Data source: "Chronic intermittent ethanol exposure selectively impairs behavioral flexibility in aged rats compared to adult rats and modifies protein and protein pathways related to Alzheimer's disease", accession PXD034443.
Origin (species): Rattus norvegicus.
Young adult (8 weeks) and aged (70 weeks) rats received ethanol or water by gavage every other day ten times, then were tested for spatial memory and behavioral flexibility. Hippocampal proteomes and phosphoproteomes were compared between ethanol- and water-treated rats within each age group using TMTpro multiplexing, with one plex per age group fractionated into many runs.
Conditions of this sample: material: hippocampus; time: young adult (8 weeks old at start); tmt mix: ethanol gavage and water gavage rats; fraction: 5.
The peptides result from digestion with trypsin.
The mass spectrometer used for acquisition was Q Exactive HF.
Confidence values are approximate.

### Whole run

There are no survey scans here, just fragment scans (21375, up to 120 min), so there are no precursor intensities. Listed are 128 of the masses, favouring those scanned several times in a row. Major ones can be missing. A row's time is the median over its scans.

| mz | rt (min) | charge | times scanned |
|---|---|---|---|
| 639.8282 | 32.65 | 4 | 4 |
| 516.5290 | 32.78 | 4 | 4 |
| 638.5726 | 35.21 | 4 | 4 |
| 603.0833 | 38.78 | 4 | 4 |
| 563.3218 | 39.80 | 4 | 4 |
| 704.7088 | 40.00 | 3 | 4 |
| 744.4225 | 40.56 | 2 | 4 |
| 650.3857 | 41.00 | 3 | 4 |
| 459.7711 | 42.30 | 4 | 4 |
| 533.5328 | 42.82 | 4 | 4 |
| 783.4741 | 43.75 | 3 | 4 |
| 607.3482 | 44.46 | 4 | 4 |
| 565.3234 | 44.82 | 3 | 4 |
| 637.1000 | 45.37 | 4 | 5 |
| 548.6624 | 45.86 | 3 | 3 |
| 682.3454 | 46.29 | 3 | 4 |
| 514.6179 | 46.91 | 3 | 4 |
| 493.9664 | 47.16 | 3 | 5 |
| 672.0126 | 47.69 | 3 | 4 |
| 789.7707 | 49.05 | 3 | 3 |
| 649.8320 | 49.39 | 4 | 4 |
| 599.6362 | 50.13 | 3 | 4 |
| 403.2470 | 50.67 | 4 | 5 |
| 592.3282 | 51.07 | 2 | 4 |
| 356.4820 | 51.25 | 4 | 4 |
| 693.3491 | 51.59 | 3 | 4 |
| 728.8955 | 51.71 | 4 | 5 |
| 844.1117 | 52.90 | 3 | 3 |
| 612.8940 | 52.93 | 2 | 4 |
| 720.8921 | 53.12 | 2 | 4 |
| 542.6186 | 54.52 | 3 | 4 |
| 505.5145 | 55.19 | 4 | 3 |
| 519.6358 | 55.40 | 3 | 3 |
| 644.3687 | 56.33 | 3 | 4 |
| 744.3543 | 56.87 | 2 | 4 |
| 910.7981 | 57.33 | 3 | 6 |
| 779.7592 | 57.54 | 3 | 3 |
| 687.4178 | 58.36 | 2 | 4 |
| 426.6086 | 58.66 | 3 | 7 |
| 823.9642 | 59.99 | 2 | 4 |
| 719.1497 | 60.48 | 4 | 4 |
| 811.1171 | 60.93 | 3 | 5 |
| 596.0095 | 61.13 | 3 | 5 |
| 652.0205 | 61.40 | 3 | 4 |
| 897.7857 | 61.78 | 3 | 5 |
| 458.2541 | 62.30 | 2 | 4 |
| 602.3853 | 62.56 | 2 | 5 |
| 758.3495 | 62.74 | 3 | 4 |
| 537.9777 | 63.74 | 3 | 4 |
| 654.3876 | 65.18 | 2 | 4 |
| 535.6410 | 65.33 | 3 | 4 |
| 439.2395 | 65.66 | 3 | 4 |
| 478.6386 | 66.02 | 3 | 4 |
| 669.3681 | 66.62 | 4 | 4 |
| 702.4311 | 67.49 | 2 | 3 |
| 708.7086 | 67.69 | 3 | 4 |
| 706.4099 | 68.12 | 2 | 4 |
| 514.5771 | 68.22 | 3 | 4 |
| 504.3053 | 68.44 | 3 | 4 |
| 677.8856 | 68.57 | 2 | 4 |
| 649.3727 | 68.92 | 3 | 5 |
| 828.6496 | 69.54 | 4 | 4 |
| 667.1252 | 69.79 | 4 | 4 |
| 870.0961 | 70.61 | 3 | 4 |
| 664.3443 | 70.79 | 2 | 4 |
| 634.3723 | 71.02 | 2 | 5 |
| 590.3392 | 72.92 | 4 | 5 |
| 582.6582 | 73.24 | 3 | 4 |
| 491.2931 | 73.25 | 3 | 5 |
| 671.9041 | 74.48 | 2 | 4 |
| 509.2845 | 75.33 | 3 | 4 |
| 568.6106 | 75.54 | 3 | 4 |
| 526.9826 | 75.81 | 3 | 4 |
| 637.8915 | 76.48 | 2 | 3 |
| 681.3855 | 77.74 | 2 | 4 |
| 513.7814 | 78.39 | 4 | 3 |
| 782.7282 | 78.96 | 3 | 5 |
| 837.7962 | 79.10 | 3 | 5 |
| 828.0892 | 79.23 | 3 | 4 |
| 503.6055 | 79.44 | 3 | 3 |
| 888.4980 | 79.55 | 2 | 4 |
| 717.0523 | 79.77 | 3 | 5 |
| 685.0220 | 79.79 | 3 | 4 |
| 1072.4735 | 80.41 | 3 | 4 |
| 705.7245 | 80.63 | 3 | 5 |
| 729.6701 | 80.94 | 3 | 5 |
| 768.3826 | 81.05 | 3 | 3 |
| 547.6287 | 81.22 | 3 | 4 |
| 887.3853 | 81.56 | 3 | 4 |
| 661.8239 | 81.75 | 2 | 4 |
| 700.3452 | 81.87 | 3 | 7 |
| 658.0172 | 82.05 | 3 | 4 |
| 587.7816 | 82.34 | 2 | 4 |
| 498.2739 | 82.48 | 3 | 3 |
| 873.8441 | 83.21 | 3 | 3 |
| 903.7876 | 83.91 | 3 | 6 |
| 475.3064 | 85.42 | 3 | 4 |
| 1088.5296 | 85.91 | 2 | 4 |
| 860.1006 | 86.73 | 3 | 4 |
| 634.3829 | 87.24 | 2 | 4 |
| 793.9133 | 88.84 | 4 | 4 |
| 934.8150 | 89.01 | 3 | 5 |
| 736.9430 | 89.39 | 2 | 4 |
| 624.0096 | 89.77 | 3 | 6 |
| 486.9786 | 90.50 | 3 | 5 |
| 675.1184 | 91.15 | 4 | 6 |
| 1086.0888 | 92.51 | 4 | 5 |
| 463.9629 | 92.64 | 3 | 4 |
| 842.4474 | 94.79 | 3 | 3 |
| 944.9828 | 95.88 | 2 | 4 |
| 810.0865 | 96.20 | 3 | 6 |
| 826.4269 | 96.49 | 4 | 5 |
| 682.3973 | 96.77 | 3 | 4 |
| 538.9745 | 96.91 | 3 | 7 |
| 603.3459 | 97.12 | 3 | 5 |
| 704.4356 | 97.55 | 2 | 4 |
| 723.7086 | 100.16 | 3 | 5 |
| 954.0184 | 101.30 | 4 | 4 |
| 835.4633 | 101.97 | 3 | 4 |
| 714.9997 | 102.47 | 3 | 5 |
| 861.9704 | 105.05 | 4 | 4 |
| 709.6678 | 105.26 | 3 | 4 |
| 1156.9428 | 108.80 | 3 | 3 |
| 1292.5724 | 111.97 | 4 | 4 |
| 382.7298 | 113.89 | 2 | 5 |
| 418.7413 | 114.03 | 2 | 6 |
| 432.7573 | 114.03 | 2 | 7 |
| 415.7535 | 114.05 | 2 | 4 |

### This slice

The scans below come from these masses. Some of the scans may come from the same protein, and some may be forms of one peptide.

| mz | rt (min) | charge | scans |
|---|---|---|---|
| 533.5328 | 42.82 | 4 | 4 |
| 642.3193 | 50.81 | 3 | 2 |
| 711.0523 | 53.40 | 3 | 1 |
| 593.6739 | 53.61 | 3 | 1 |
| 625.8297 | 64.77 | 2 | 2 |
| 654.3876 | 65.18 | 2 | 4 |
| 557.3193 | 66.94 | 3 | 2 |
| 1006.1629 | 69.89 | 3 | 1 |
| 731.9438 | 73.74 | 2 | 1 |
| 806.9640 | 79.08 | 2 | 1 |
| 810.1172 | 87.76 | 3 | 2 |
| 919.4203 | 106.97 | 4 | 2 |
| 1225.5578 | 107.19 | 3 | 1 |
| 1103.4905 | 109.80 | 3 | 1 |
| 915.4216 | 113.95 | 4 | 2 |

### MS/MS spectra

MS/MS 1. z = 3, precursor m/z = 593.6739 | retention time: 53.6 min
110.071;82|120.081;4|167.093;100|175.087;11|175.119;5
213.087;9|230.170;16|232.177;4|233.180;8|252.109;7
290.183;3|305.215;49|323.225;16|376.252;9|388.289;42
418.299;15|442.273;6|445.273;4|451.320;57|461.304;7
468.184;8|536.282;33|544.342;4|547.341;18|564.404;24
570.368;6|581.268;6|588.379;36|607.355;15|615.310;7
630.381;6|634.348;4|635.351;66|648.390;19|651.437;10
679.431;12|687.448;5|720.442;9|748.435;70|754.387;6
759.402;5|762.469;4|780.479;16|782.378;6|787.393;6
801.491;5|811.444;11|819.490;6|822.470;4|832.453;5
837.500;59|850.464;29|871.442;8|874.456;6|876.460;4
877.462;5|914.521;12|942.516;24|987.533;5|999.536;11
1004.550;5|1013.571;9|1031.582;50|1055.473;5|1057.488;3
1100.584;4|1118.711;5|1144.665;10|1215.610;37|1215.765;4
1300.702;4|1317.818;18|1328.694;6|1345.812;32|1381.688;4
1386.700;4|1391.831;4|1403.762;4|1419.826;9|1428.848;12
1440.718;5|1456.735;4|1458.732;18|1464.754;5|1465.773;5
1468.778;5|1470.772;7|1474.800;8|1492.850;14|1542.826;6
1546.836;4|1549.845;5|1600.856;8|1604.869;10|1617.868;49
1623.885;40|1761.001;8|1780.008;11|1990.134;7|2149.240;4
Best match: [TMTpro]-AC[Carbamidomethyl]VIH[Carbamidomethyl]GTDLK[TMTpro] [good]
Assignments:
immonium H 110.071
int H[Carbamidomethyl]G 252.109
cleaved tag 305.215
b1 376.252
y1 451.320
int H[Carbamidomethyl]GTD 468.184
b2 536.282
y2 564.404
a3 607.355
b3 635.351
y3 679.431
a4 720.442
b4 748.435
y4-H2O 762.469
y4 780.479
y5-H2O 819.490
y5 837.500
a5 914.521
b5 942.516
b6 999.536
y6-H2O 1013.571
y6 1031.582
b7 1100.584
y7 1144.665
b8 1215.610
a9 1300.702
b9 1328.694
y9 1403.762

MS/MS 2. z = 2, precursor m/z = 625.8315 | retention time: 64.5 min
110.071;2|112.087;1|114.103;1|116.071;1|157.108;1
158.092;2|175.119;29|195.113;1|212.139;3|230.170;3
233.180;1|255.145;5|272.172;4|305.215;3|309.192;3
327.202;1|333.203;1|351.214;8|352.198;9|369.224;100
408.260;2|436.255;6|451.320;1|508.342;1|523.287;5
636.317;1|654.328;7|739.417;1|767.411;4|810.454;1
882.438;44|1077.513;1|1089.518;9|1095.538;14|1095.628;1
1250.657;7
Best match: [TMTpro]-MSMIDPPR [firm]
Assignments:
immonium R-NH3 112.087
y1-H2O 157.108
y1-NH3 158.092
y1 175.119
int PP 195.113
y2-NH3 255.145
y2 272.172
cleaved tag 305.215
y3-H2O 351.214
y3-NH3 352.198
y3 369.224
a1 408.260
b1 436.255
b2 523.287
b3-H2O 636.317
b3 654.328
a4 739.417
b4 767.411
b5 882.438
p 1250.657

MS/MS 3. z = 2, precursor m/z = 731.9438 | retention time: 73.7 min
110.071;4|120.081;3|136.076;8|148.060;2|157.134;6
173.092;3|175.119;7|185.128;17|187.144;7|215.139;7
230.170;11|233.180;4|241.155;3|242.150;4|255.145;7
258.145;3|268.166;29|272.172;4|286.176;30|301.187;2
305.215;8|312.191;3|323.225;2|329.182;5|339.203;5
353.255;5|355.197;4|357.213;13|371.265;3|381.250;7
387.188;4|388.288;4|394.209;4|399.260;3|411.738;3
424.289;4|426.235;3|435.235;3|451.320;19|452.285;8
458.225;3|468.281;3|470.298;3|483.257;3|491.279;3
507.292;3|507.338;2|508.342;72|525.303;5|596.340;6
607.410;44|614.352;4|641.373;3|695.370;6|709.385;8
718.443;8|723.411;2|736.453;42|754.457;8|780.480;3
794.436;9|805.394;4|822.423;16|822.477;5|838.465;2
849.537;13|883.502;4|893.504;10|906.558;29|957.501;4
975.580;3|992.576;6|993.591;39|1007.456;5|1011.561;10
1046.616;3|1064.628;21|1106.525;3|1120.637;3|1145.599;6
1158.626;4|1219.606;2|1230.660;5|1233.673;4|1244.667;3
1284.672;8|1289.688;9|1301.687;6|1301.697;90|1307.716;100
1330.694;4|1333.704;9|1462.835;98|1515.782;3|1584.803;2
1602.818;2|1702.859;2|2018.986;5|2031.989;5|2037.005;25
Best match: IATLASGLEVGK[TMTpro] [firm]
Assignments:
a2 157.134
b2 185.128
int SGL 258.145
b3-H2O 268.166
b3 286.176
cleaved tag 305.215
int LASG 329.182
int ATLA 357.213
a4 371.265
b4-H2O 381.250
int SGLE 387.188
b4 399.260
y1 451.320
b5-H2O 452.285
b5 470.298
y2 508.342
b7-H2O 596.340
y3 607.410
b7 614.352
y4-H2O 718.443
y4 736.453
b9-H2O 838.465
y5 849.537
y6 906.558
y7-H2O 975.580
y7 993.591
y8-H2O 1046.616
y8 1064.628

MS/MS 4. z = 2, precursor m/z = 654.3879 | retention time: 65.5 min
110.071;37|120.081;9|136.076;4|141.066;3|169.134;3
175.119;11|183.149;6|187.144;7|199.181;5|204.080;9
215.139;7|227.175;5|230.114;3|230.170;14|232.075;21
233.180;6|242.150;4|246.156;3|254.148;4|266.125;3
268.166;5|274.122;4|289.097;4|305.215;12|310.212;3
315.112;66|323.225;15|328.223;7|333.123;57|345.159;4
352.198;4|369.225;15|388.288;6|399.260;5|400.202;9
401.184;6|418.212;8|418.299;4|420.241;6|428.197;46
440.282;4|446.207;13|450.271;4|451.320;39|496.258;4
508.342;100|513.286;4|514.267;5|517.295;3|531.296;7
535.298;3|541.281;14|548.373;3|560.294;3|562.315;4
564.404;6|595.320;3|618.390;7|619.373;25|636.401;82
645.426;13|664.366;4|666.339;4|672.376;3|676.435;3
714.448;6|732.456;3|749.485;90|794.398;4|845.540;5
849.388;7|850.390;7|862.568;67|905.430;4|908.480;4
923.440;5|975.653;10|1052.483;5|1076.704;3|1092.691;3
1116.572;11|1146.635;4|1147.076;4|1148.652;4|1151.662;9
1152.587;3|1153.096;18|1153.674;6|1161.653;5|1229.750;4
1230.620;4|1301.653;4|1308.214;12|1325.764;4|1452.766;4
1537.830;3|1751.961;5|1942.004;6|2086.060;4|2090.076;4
Best match: C[Carbamidomethyl]ATILLQGK[TMTpro] [firm]
Assignments:
int TI-CO 187.144
int IL-CO 199.181
a2 204.080
int TI 215.139
int IL 227.175
b2 232.075
int LQ 242.150
cleaved tag 305.215
int TIL-H2O 310.212
b3-H2O 315.112
int TIL 328.223
b3 333.123
int ATIL 399.260
a4 418.212
b4-H2O 428.197
b4 446.207
y1 451.320
y2 508.342
b5-H2O 541.281
y3-H2O 618.390
y3-NH3 619.373
y3 636.401
b6 672.376
y4-NH3 732.456
y4 749.485
y5-NH3 845.540
y5 862.568
y6 975.653
y7 1076.704

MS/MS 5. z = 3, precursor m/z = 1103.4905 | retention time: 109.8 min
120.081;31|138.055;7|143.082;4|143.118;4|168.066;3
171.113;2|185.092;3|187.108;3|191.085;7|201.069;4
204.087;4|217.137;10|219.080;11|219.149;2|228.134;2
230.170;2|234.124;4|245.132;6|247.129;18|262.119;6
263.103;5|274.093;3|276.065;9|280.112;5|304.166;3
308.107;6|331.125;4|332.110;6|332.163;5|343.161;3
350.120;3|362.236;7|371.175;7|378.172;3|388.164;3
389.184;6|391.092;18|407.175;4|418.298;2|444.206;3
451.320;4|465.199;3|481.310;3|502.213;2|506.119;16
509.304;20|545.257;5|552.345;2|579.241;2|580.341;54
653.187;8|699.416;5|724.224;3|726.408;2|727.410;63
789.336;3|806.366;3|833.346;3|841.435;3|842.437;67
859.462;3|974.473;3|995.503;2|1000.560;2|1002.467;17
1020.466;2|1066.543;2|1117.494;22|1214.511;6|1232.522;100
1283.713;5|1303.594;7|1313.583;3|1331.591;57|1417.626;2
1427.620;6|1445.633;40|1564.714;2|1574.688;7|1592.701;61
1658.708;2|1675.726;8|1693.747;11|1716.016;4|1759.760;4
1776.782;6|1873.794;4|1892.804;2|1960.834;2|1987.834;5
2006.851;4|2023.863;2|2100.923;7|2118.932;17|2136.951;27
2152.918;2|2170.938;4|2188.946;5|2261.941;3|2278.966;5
Best match: [TMTpro]-GFAFDC[Carbamidomethyl]DDVNFTTDNLC[Carbamidomethyl]FVGLMSMID [firm]
Assignments:
immonium F 120.081
int GL-CO 143.118
int GL 171.113
int MS-CO 191.085
int MS-H2O 201.069
int LM-CO 217.137
int MS 219.080
int NL 228.134
int NF-CO 234.124
int LM 245.132
y2 247.129
int NF 262.119
int FD 263.103
int DC[Carbamidomethyl] 276.065
int C[Carbamidomethyl]F-CO 280.112
int FVG 304.166
int C[Carbamidomethyl]F 308.107
int TDN 331.125
int MSM-H2O 332.110
int LMS 332.163
int DNL 343.161
int MSM 350.120
b1 362.236
y3 378.172
int NLC[Carbamidomethyl] 388.164
int GLMS 389.184
int DC[Carbamidomethyl]D 391.092
int C[Carbamidomethyl]FV 407.175
int TDNL 444.206
y4 465.199
a2 481.310
int DC[Carbamidomethyl]DD 506.119
b2 509.304
a3 552.345
b3 580.341
a4 699.416
b4 727.410
b5 842.437
a6 974.473
b6 1002.467
b7 1117.494
b8-H2O 1214.511
b8 1232.522
a9 1303.594
b9-H2O 1313.583
b9 1331.591
b10-H2O 1427.620
b10 1445.633
a11 1564.714
b11-H2O 1574.688
b11 1592.701
b12-H2O 1675.726
b12 1693.747
b13-H2O 1776.782
b14-NH3 1892.804
y17-NH3 1960.834
b15-NH3 2006.851
b15 2023.863
b16-H2O 2118.932
b16 2136.951
b17-H2O 2278.966

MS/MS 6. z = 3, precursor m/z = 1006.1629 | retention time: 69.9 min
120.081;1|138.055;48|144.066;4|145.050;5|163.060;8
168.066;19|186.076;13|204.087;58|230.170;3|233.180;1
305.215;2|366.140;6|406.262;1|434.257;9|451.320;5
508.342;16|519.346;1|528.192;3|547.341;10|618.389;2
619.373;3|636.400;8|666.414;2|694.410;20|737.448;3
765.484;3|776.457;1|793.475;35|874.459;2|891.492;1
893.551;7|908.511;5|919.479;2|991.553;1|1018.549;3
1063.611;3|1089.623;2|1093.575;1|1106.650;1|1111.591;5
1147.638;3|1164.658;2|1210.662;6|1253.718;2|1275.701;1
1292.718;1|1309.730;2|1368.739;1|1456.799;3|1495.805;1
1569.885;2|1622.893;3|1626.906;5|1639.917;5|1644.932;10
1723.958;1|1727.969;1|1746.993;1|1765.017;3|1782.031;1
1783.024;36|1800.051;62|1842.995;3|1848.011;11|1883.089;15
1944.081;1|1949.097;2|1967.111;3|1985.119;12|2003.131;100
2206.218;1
Best match: [TMTpro]-EIFVVN[Glycan:HexNAc2Hex5]GTQGK[TMTpro] [good]
Assignments:
immonium F 120.081
oxonium HexNAc fragment 138.055
oxonium HexNAc fragment 144.066
oxonium HexNAc-2H2O 168.066
oxonium HexNAc-H2O 186.076
oxonium HexNAc 204.087
cleaved tag 305.215
oxonium HexHexNAc 366.140
a1 406.262
b1 434.257
y1 451.320
y2 508.342
a2 519.346
oxonium Hex2HexNAc 528.192
b2 547.341
y3-H2O 618.389
y3-NH3 619.373
y3 636.400
a3 666.414
b3 694.410
y4 737.448
a4 765.484
y5-H2O 776.457
b4 793.475
y6-NH3 891.492
y6 908.511
b7 1063.611
y8-NH3 1089.623
y8 1106.650
b8-NH3 1147.638
b8 1164.658
y9 1253.718
b9-NH3 1275.701
b9 1292.718
Y0 1800.051
Y1 2003.131
Y2 2206.218

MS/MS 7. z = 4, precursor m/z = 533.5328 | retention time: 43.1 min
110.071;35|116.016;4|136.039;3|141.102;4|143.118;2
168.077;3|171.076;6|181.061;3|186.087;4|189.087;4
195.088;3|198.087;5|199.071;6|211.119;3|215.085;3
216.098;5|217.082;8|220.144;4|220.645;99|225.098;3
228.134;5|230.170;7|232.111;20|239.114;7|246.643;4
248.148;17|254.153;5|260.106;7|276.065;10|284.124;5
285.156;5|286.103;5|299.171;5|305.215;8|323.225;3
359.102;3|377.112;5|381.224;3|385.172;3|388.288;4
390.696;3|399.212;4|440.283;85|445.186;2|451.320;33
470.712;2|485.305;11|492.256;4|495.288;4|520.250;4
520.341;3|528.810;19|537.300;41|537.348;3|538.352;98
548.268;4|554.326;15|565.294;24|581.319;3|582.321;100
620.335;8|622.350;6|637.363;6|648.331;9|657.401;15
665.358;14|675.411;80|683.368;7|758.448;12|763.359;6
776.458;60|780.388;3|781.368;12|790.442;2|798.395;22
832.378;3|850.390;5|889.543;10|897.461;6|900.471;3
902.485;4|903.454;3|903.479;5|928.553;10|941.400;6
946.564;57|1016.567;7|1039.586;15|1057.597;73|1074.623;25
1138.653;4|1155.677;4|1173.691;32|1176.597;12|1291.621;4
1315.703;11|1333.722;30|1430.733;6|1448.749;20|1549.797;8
Best match: [TMTpro]-YNTDC[Carbamidomethyl]VQGLTHSK[TMTpro] [firm]
Assignments:
immonium H 110.071
int QG 186.087
int TD-CO 189.087
int NT-H2O 198.087
int TD-H2O 199.071
int TH-CO 211.119
int NT 216.098
int TD 217.082
int HS 225.098
int VQ 228.134
int C[Carbamidomethyl]V-CO 232.111
int TH 239.114
int C[Carbamidomethyl]V 260.106
int DC[Carbamidomethyl] 276.065
int VQG 285.156
int QGL 299.171
cleaved tag 305.215
int TDC[Carbamidomethyl]-H2O 359.102
int TDC[Carbamidomethyl] 377.112
a1 440.283
int C[Carbamidomethyl]VQG 445.186
y1 451.320
y2-H2O 520.341
y7-H2O²⁺ 528.810
y2 538.352
a2 554.326
b2-NH3 565.294
b2 582.321
y3-H2O 657.401
b3-H2O 665.358
y3 675.411
b3 683.368
y4-H2O 758.448
y4 776.458
b4-H2O 780.388
b4-NH3 781.368
b4 798.395
y5 889.543
y6-H2O 928.553
b5-NH3 941.400
y6 946.564
y7-NH3 1057.597
y7 1074.623
y8-H2O 1155.677
y8 1173.691
y9-H2O 1315.703
y9 1333.722
y10-H2O 1430.733
y10 1448.749
y11 1549.797

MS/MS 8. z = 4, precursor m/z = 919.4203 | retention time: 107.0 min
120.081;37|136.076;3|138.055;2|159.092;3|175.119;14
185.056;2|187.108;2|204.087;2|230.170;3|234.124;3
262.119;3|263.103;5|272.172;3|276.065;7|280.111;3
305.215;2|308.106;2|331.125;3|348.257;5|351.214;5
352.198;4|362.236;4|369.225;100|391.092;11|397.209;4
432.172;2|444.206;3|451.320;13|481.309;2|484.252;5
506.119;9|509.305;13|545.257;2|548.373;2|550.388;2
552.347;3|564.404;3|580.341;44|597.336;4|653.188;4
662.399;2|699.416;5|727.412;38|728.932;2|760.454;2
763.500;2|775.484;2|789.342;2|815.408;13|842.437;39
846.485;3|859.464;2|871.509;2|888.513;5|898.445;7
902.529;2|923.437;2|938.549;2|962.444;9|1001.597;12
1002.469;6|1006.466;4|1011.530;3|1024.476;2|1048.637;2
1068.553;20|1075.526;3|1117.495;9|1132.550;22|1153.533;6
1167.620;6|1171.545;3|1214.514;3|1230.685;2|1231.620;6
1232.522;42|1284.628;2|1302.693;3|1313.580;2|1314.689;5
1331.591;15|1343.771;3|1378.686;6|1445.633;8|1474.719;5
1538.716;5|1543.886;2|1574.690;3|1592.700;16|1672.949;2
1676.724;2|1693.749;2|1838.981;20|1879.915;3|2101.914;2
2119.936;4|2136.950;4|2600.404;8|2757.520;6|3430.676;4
Against scan 5, this peptide measures about 366.20 Da heavier. Recurring here: that scan's b6, b7, b8, b9, b10, b11, b12 and b16.
Best match: [TMTpro]-GFAFDC[Carbamidomethyl]DDVNFTTDNLC[Carbamidomethyl]FVGLM[Oxidation]SMIDPPR [firm]
Assignments:
immonium F 120.081
y1 175.119
int NF-CO 234.124
int NF 262.119
int FD 263.103
y2 272.172
int DC[Carbamidomethyl] 276.065
int C[Carbamidomethyl]F-CO 280.111
cleaved tag 305.215
int C[Carbamidomethyl]F 308.106
int TDN 331.125
y3-H2O 351.214
y3-NH3 352.198
b1 362.236
y3 369.225
int DC[Carbamidomethyl]D 391.092
int TTDN 432.172
int TDNL 444.206
a2 481.309
y4 484.252
int DC[Carbamidomethyl]DD 506.119
b2 509.305
a3 552.347
b3 580.341
y5 597.336
a4 699.416
b4 727.412
y7 815.408
b5 842.437
y8-CH4SO 898.445
y8 962.444
b6 1002.469
y9-CH4SO 1011.530
y10-CH4SO 1068.553
y9 1075.526
b7 1117.495
y10 1132.550
y11-CH4SO 1167.620
b8-H2O 1214.514
y11 1231.620
b8 1232.522
b9-H2O 1313.580
y12-CH4SO 1314.689
b9 1331.591
y12 1378.686
b10 1445.633
y13-CH4SO 1474.719
y13 1538.716
b11-H2O 1574.690
b11 1592.700
b12-NH3 1676.724
b12 1693.749
b16-NH3 2119.936
b16 2136.950

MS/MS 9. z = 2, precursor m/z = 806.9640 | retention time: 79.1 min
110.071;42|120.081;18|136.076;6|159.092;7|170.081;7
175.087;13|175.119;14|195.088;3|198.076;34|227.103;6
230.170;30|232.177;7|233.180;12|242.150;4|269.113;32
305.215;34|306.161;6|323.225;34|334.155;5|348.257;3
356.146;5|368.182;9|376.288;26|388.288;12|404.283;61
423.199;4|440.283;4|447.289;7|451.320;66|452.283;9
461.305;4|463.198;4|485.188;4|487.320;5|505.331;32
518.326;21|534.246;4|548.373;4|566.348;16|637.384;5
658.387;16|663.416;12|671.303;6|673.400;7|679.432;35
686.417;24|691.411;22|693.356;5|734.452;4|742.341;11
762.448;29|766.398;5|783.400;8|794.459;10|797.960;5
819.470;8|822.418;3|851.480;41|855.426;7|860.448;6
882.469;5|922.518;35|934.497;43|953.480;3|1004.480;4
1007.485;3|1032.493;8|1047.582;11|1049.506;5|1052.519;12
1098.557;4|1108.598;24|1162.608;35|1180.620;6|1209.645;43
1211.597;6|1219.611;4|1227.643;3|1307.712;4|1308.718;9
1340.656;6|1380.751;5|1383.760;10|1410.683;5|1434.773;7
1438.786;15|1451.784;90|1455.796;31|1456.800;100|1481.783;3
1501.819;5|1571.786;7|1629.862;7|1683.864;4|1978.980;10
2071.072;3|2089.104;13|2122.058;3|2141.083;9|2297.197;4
Best match: [TMTpro]-VTWAGDLDK[TMTpro] [firm]
Assignments:
immonium W 159.092
cleaved tag 305.215
a1 376.288
b1 404.283
y1 451.320
b2-H2O 487.320
b2 505.331
y2 566.348
a3 663.416
b3-H2O 673.400
y3 679.432
b3 691.411
a4 734.452
b4 762.448
y4 794.459
p-H2O²⁺ 797.960
b5 819.470
y5 851.480
y6 922.518
b6 934.497
b7 1047.582
y7 1108.598
b8 1162.608
y8 1209.645

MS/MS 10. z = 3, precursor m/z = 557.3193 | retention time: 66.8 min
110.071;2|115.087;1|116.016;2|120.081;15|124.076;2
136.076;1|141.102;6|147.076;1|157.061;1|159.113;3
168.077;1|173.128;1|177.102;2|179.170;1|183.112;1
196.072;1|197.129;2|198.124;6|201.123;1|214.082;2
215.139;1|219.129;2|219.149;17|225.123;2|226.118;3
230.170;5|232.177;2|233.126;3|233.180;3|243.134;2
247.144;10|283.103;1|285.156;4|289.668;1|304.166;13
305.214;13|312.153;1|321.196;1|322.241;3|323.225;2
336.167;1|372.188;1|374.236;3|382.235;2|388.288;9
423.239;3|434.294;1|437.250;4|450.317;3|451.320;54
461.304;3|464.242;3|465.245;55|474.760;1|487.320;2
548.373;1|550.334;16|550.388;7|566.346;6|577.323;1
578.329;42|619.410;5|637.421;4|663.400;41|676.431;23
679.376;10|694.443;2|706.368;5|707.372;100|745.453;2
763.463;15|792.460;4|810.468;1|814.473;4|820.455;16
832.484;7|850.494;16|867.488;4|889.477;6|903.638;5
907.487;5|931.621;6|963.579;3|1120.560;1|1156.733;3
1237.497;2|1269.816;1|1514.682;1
Best match: no confident match

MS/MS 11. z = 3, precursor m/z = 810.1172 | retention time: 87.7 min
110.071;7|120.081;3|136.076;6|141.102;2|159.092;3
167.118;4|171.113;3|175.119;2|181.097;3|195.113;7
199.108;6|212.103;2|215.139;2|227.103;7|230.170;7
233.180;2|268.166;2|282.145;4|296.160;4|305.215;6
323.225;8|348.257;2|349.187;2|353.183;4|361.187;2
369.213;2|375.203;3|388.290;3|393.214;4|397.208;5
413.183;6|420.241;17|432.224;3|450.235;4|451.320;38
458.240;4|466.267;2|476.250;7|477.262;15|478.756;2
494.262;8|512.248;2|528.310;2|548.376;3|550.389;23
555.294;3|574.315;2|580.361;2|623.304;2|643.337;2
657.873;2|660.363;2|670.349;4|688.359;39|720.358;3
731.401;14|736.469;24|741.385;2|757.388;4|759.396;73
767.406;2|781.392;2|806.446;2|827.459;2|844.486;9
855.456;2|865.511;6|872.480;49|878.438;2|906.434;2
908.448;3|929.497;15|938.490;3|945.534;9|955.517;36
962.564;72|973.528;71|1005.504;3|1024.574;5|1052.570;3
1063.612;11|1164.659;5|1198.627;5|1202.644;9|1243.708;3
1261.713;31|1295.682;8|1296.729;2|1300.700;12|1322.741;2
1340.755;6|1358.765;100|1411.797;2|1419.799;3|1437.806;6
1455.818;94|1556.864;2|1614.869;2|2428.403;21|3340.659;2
Best match: [TMTpro]-DGPNALTPPPTTPEWVK[TMTpro] [firm]
Assignments:
immonium W 159.092
int PP-CO 167.118
int TP-CO 171.113
int TP-H2O 181.097
int PP 195.113
int TP 199.108
int PN 212.103
int LT 215.139
int PE 227.103
int TPP 296.160
cleaved tag 305.215
int TPPP 393.214
int PPTT 397.208
int PEW 413.183
b1 420.241
y1 451.320
b2 477.262
int PPPTT 494.262
int PEWV 512.248
y2 550.389
b3 574.315
int PPTTPE 623.304
a4 660.363
b4-H2O 670.349
b4 688.359
a5 731.401
y3 736.469
b5-H2O 741.385
b5 759.396
a6 844.486
b6-NH3 855.456
y4 865.511
b6 872.480
y5-NH3 945.534
b7-H2O 955.517
y5 962.564
b7 973.528
b8-H2O 1052.570
y6 1063.612
y7 1164.659
y8-H2O 1243.708
y8 1261.713
y9-H2O 1340.755
y9 1358.765
y10-H2O 1437.806
y10 1455.818
y11 1556.864

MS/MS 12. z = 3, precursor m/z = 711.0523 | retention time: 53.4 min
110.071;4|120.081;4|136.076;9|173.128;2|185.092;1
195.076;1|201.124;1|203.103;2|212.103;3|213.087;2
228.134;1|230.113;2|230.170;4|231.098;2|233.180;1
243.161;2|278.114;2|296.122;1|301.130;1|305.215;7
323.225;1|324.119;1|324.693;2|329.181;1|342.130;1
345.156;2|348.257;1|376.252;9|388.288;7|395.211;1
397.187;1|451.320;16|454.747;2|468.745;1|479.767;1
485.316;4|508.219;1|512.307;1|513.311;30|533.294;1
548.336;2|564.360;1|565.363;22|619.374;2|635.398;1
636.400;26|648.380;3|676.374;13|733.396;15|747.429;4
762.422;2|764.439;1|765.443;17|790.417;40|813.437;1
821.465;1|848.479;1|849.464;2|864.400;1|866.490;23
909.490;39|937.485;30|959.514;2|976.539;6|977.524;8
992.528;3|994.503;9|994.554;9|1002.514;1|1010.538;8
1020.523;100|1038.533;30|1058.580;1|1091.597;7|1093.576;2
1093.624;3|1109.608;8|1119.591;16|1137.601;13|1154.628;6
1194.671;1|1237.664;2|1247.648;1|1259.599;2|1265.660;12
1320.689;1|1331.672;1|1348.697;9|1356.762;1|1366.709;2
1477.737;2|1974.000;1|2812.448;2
Best match: [TMTpro]-AHYGGFTVQTEANK[TMTpro] [firm]
Assignments:
immonium H 110.071
immonium F 120.081
immonium Y 136.076
int TV-CO 173.128
int TV 201.124
int TE-CO 203.103
int QT-H2O 212.103
int TE-H2O 213.087
int VQ 228.134
int QT 230.113
int TE 231.098
int YGG 278.114
int HY 301.130
cleaved tag 305.215
int TVQ 329.181
a1 348.257
b1 376.252
y1 451.320
a2 485.316
b2 513.311
y2-NH3 548.336
y2 565.363
y3-NH3 619.374
y3 636.400
a3 648.380
b3 676.374
b4 733.396
y4-H2O 747.429
a5 762.422
y4 765.443
b5 790.417
y5-H2O 848.479
y5-NH3 849.464
y5 866.490
a6 909.490
b6 937.485
y6-H2O 976.539
y6-NH3 977.524
y6 994.554
a7 1010.538
b7-H2O 1020.523
b7 1038.533
y7 1093.624
a8 1109.608
b8-H2O 1119.591
b8 1137.601
y8 1194.671
a9 1237.664
b9-H2O 1247.648
b9 1265.660
b10-H2O 1348.697
b10 1366.709
b11-H2O 1477.737

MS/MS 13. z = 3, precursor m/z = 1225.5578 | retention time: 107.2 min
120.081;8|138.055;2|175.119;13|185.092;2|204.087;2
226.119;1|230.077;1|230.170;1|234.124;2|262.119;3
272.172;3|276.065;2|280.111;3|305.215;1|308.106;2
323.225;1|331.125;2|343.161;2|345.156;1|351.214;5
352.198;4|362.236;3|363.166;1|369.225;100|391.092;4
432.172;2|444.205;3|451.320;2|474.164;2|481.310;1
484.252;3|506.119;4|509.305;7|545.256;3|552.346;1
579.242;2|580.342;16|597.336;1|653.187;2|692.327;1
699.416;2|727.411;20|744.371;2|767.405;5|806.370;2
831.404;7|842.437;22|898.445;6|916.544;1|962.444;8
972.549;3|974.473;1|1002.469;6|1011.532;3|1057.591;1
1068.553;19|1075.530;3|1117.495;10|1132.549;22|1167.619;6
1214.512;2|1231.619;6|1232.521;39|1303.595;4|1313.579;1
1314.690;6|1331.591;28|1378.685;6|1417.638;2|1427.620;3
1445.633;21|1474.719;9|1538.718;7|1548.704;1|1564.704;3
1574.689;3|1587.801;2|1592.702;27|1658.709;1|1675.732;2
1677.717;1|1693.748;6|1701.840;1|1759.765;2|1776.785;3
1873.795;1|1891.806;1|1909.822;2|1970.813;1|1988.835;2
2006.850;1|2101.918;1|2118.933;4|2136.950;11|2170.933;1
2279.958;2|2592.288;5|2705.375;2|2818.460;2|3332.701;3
The same neutral mass as scan 8, at another charge and at about the same time. A modification may sit on another residue here, which would move the fragments between the two sites. The peaks in common include scan 8's y4, y5, y8, y9, y10, y11, y12 and y13.
Best match: [TMTpro]-GFAFDC[Carbamidomethyl]DDVNFTTDNLC[Carbamidomethyl]FVGLMSM[Oxidation]IDPPR [firm]
Assignments:
immonium F 120.081
y1 175.119
int DN 230.077
int NF-CO 234.124
int NF 262.119
y2 272.172
int DC[Carbamidomethyl] 276.065
int C[Carbamidomethyl]F-CO 280.111
cleaved tag 305.215
int C[Carbamidomethyl]F 308.106
int TDN 331.125
int DNL 343.161
int NFT-H2O 345.156
y3-H2O 351.214
y3-NH3 352.198
b1 362.236
int NFT 363.166
y3 369.225
int DC[Carbamidomethyl]D 391.092
int TTDN 432.172
a2 481.310
y4 484.252
int DC[Carbamidomethyl]DD 506.119
b2 509.305
a3 552.346
b3 580.342
y5 597.336
a4 699.416
b4 727.411
y6 744.371
y7-CH4SO 767.405
y7 831.404
b5 842.437
y8-CH4SO 898.445
y8 962.444
a6 974.473
b6 1002.469
y9-CH4SO 1011.532
y10-CH4SO 1068.553
y9 1075.530
b7 1117.495
y10 1132.549
y11-CH4SO 1167.619
b8-H2O 1214.512
y11 1231.619
b8 1232.521
a9 1303.595
b9-H2O 1313.579
y12-CH4SO 1314.690
b9 1331.591
y12 1378.685
a10 1417.638
b10-H2O 1427.620
b10 1445.633
y13-CH4SO 1474.719
y13 1538.718
a11 1564.704
b11-H2O 1574.689
y14-CH4SO 1587.801
b11 1592.702
b12-H2O 1675.732
b12 1693.748
y15-CH4SO 1701.840
b13-H2O 1776.785
b14-H2O 1891.806
b14 1909.822
b15-NH3 2006.850
b16-H2O 2118.933
b16 2136.950
b17-NH3 2279.958

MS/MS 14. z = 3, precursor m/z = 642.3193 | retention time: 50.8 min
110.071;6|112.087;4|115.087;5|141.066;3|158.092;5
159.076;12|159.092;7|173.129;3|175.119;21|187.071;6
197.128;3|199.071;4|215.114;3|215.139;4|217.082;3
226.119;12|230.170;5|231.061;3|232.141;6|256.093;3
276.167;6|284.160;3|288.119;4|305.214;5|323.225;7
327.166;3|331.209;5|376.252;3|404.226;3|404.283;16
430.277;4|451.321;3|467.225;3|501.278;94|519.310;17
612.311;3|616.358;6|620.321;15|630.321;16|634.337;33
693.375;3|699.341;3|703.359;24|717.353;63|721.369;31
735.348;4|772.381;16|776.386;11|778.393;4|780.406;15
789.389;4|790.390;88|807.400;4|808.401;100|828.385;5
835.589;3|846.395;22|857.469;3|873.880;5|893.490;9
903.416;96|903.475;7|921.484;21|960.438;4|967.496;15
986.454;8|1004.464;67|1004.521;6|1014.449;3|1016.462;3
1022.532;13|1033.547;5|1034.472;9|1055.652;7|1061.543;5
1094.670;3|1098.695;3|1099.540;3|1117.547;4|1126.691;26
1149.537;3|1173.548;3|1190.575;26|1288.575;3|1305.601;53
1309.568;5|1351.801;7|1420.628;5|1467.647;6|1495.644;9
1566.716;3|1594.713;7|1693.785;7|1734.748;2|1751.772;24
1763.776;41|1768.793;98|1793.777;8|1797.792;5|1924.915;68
Best match: [TMTpro]-VDN[Deamidated]SSLTGESEPQTR [firm]
Assignments:
immonium R-NH3 112.087
int TG-H2O 141.066
y1-NH3 158.092
int TG 159.076
y1 175.119
int GE 187.071
int LT-H2O 197.128
int ES-H2O 199.071
int LT 215.139
int ES 217.082
int PQ 226.119
int DN[Deamidated] 231.061
y2 276.167
int TGE 288.119
cleaved tag 305.214
int PQT 327.166
y3 404.226
b1 404.283
y4 501.278
b2 519.310
y5-H2O 612.311
y5 630.321
b3 634.337
a4 693.375
y6-H2O 699.341
b4-H2O 703.359
y6 717.353
b4 721.369
a5 780.406
b5-H2O 790.390
b5 808.401
y7-H2O 828.385
y7 846.395
a6 893.490
y8 903.416
b6-H2O 903.475
b6 921.484
y9-H2O 986.454
y9 1004.464
b7-H2O 1004.521
b7 1022.532
b8-H2O 1061.543
y10-H2O 1099.540
y10 1117.547

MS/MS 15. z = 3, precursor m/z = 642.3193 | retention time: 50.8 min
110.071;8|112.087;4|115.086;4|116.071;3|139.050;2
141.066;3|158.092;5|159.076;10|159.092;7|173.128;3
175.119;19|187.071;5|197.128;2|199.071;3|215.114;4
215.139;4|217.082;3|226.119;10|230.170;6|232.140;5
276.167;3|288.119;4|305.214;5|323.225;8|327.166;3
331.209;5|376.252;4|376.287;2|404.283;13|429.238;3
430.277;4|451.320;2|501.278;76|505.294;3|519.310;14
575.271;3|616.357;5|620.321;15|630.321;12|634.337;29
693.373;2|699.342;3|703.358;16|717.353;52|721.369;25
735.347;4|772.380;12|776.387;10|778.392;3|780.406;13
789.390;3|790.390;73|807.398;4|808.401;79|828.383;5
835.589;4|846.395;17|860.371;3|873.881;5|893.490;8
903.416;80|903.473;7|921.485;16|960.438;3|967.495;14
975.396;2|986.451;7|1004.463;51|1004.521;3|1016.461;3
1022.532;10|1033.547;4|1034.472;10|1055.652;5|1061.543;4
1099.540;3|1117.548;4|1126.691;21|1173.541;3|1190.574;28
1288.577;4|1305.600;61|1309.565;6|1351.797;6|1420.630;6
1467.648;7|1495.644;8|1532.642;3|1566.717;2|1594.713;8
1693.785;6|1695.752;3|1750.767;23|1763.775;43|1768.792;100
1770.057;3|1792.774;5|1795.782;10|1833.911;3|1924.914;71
Same precursor as scan 14 and at about the same time. Recurring here: scan 14's y2, y4, y5, y6, y7, y8, y9 and y10.
Best match: [TMTpro]-VDN[Deamidated]SSLTGESEPQTR [firm]
Assignments:
immonium R-NH3 112.087
int TG-H2O 141.066
y1-NH3 158.092
int TG 159.076
y1 175.119
int GE 187.071
int LT-H2O 197.128
int ES-H2O 199.071
int LT 215.139
int ES 217.082
int PQ 226.119
y2 276.167
int TGE 288.119
cleaved tag 305.214
int PQT 327.166
a1 376.287
b1 404.283
y4 501.278
b2 519.310
y5 630.321
b3 634.337
a4 693.373
y6-H2O 699.342
b4-H2O 703.358
y6 717.353
b4 721.369
a5 780.406
b5-H2O 790.390
b5 808.401
y7-H2O 828.383
y7 846.395
a6 893.490
y8 903.416
b6-H2O 903.473
b6 921.485
y9-H2O 986.451
y9 1004.463
b7-H2O 1004.521
b7 1022.532
b8-H2O 1061.543
y10-H2O 1099.540
y10 1117.548

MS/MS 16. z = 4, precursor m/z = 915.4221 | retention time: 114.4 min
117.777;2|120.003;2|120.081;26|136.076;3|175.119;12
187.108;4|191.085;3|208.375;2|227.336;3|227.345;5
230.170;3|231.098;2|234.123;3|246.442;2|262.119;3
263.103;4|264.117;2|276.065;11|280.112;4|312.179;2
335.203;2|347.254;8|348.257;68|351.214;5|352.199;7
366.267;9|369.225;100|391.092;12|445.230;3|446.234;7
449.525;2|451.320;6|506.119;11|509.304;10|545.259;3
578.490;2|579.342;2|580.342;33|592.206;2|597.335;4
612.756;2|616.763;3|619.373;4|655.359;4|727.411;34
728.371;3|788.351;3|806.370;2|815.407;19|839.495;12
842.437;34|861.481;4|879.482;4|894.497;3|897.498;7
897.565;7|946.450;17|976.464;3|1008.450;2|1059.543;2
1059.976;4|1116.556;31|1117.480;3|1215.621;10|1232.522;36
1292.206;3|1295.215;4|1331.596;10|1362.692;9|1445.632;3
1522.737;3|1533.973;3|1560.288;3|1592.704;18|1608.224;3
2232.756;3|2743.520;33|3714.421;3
Compared with scan 13, the neutral mass is about 15.99 Da lighter. Shared peaks include scan 13's b5, b8, b9, b10, b11, y1, y3 and y5. Shifted by that mass: that scan's y6 to 728.371, y7 to 815.407, y8 to 946.450, y9 to 1059.543, y10 to 1116.556.
Best match: [TMTpro]-GFAFDC[Carbamidomethyl]DDVNFTTDNLC[Carbamidomethyl]FVGLMSMIDPPR [firm]
Assignments:
immonium F 120.081
y1 175.119
int NF-CO 234.123
int NF 262.119
int FD 263.103
int DC[Carbamidomethyl] 276.065
y3-H2O 351.214
y3-NH3 352.199
y3 369.225
int DC[Carbamidomethyl]D 391.092
int DC[Carbamidomethyl]DD 506.119
b2 509.304
b3 580.342
y5 597.335
b4 727.411
y6 728.371
y27⁴⁺ 788.351
y7 815.407
b5 842.437
y8 946.450
y9 1059.543
y10 1116.556
y11 1215.621
b8 1232.522
b9 1331.596
y12 1362.692
b10 1445.632
b11 1592.704

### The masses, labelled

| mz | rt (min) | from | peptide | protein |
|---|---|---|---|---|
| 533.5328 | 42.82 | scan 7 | [TMTpro]-YNTDC[Carbamidomethyl]VQGLTHSK[TMTpro] | Atp1a3 |
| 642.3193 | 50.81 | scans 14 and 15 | [TMTpro]-VDN[Deamidated]SSLTGESEPQTR | Atp1a3 (or a close relative) |
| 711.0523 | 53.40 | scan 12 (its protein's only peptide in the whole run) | [TMTpro]-AHYGGFTVQTEANK[TMTpro] | Fgb (rests on one peptide) |
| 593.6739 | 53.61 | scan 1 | [TMTpro]-AC[Carbamidomethyl]VIH[Carbamidomethyl]GTDLK[TMTpro] | Atp1a3 |
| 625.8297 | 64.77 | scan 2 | [TMTpro]-MSMIDPPR | Atp1a3 (or a close relative) |
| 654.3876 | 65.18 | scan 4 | C[Carbamidomethyl]ATILLQGK[TMTpro] | Atp1a3 |
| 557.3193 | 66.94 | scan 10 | unknown | - |
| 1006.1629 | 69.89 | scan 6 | [TMTpro]-EIFVVN[Glycan:HexNAc2Hex5]GTQGK[TMTpro] | Mpzl1 |
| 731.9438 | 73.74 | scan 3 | IATLASGLEVGK[TMTpro] | Atp1a3 |
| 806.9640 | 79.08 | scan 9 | [TMTpro]-VTWAGDLDK[TMTpro] | Mpzl1 |
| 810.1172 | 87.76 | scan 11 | [TMTpro]-DGPNALTPPPTTPEWVK[TMTpro] | Atp1a3 (or a close relative) |
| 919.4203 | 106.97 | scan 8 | [TMTpro]-GFAFDC[Carbamidomethyl]DDVNFTTDNLC[Carbamidomethyl]FVGLM[Oxidation]SMIDPPR | Atp1a3 |
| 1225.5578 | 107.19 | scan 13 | [TMTpro]-GFAFDC[Carbamidomethyl]DDVNFTTDNLC[Carbamidomethyl]FVGLMSM[Oxidation]IDPPR | Atp1a3 |
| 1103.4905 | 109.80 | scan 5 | [TMTpro]-GFAFDC[Carbamidomethyl]DDVNFTTDNLC[Carbamidomethyl]FVGLMSMID | Atp1a3 |
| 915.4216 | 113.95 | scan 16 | [TMTpro]-GFAFDC[Carbamidomethyl]DDVNFTTDNLC[Carbamidomethyl]FVGLMSMIDPPR | Atp1a3 |

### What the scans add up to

- Scans 1, 2, 3, 4, 5, 7, 8, 11, 13, 14, 15 and 16: 9 peptides of Sodium/potassium-transporting ATPase subunit alpha-3 (Atp1a3, P06687). These scans cover residues 45-57, 65-81, 203-217, 260-271, 508-516, 558-586 and 652-661 of its 1013 residues. 3 of the peptides could also come from a close relative.
- Scans 6 and 9: 2 peptides of Myelin protein zero-like protein 1 (Mpzl1, Q6AYT8). These scans cover residues 45-55 and 107-115 of its 270 residues.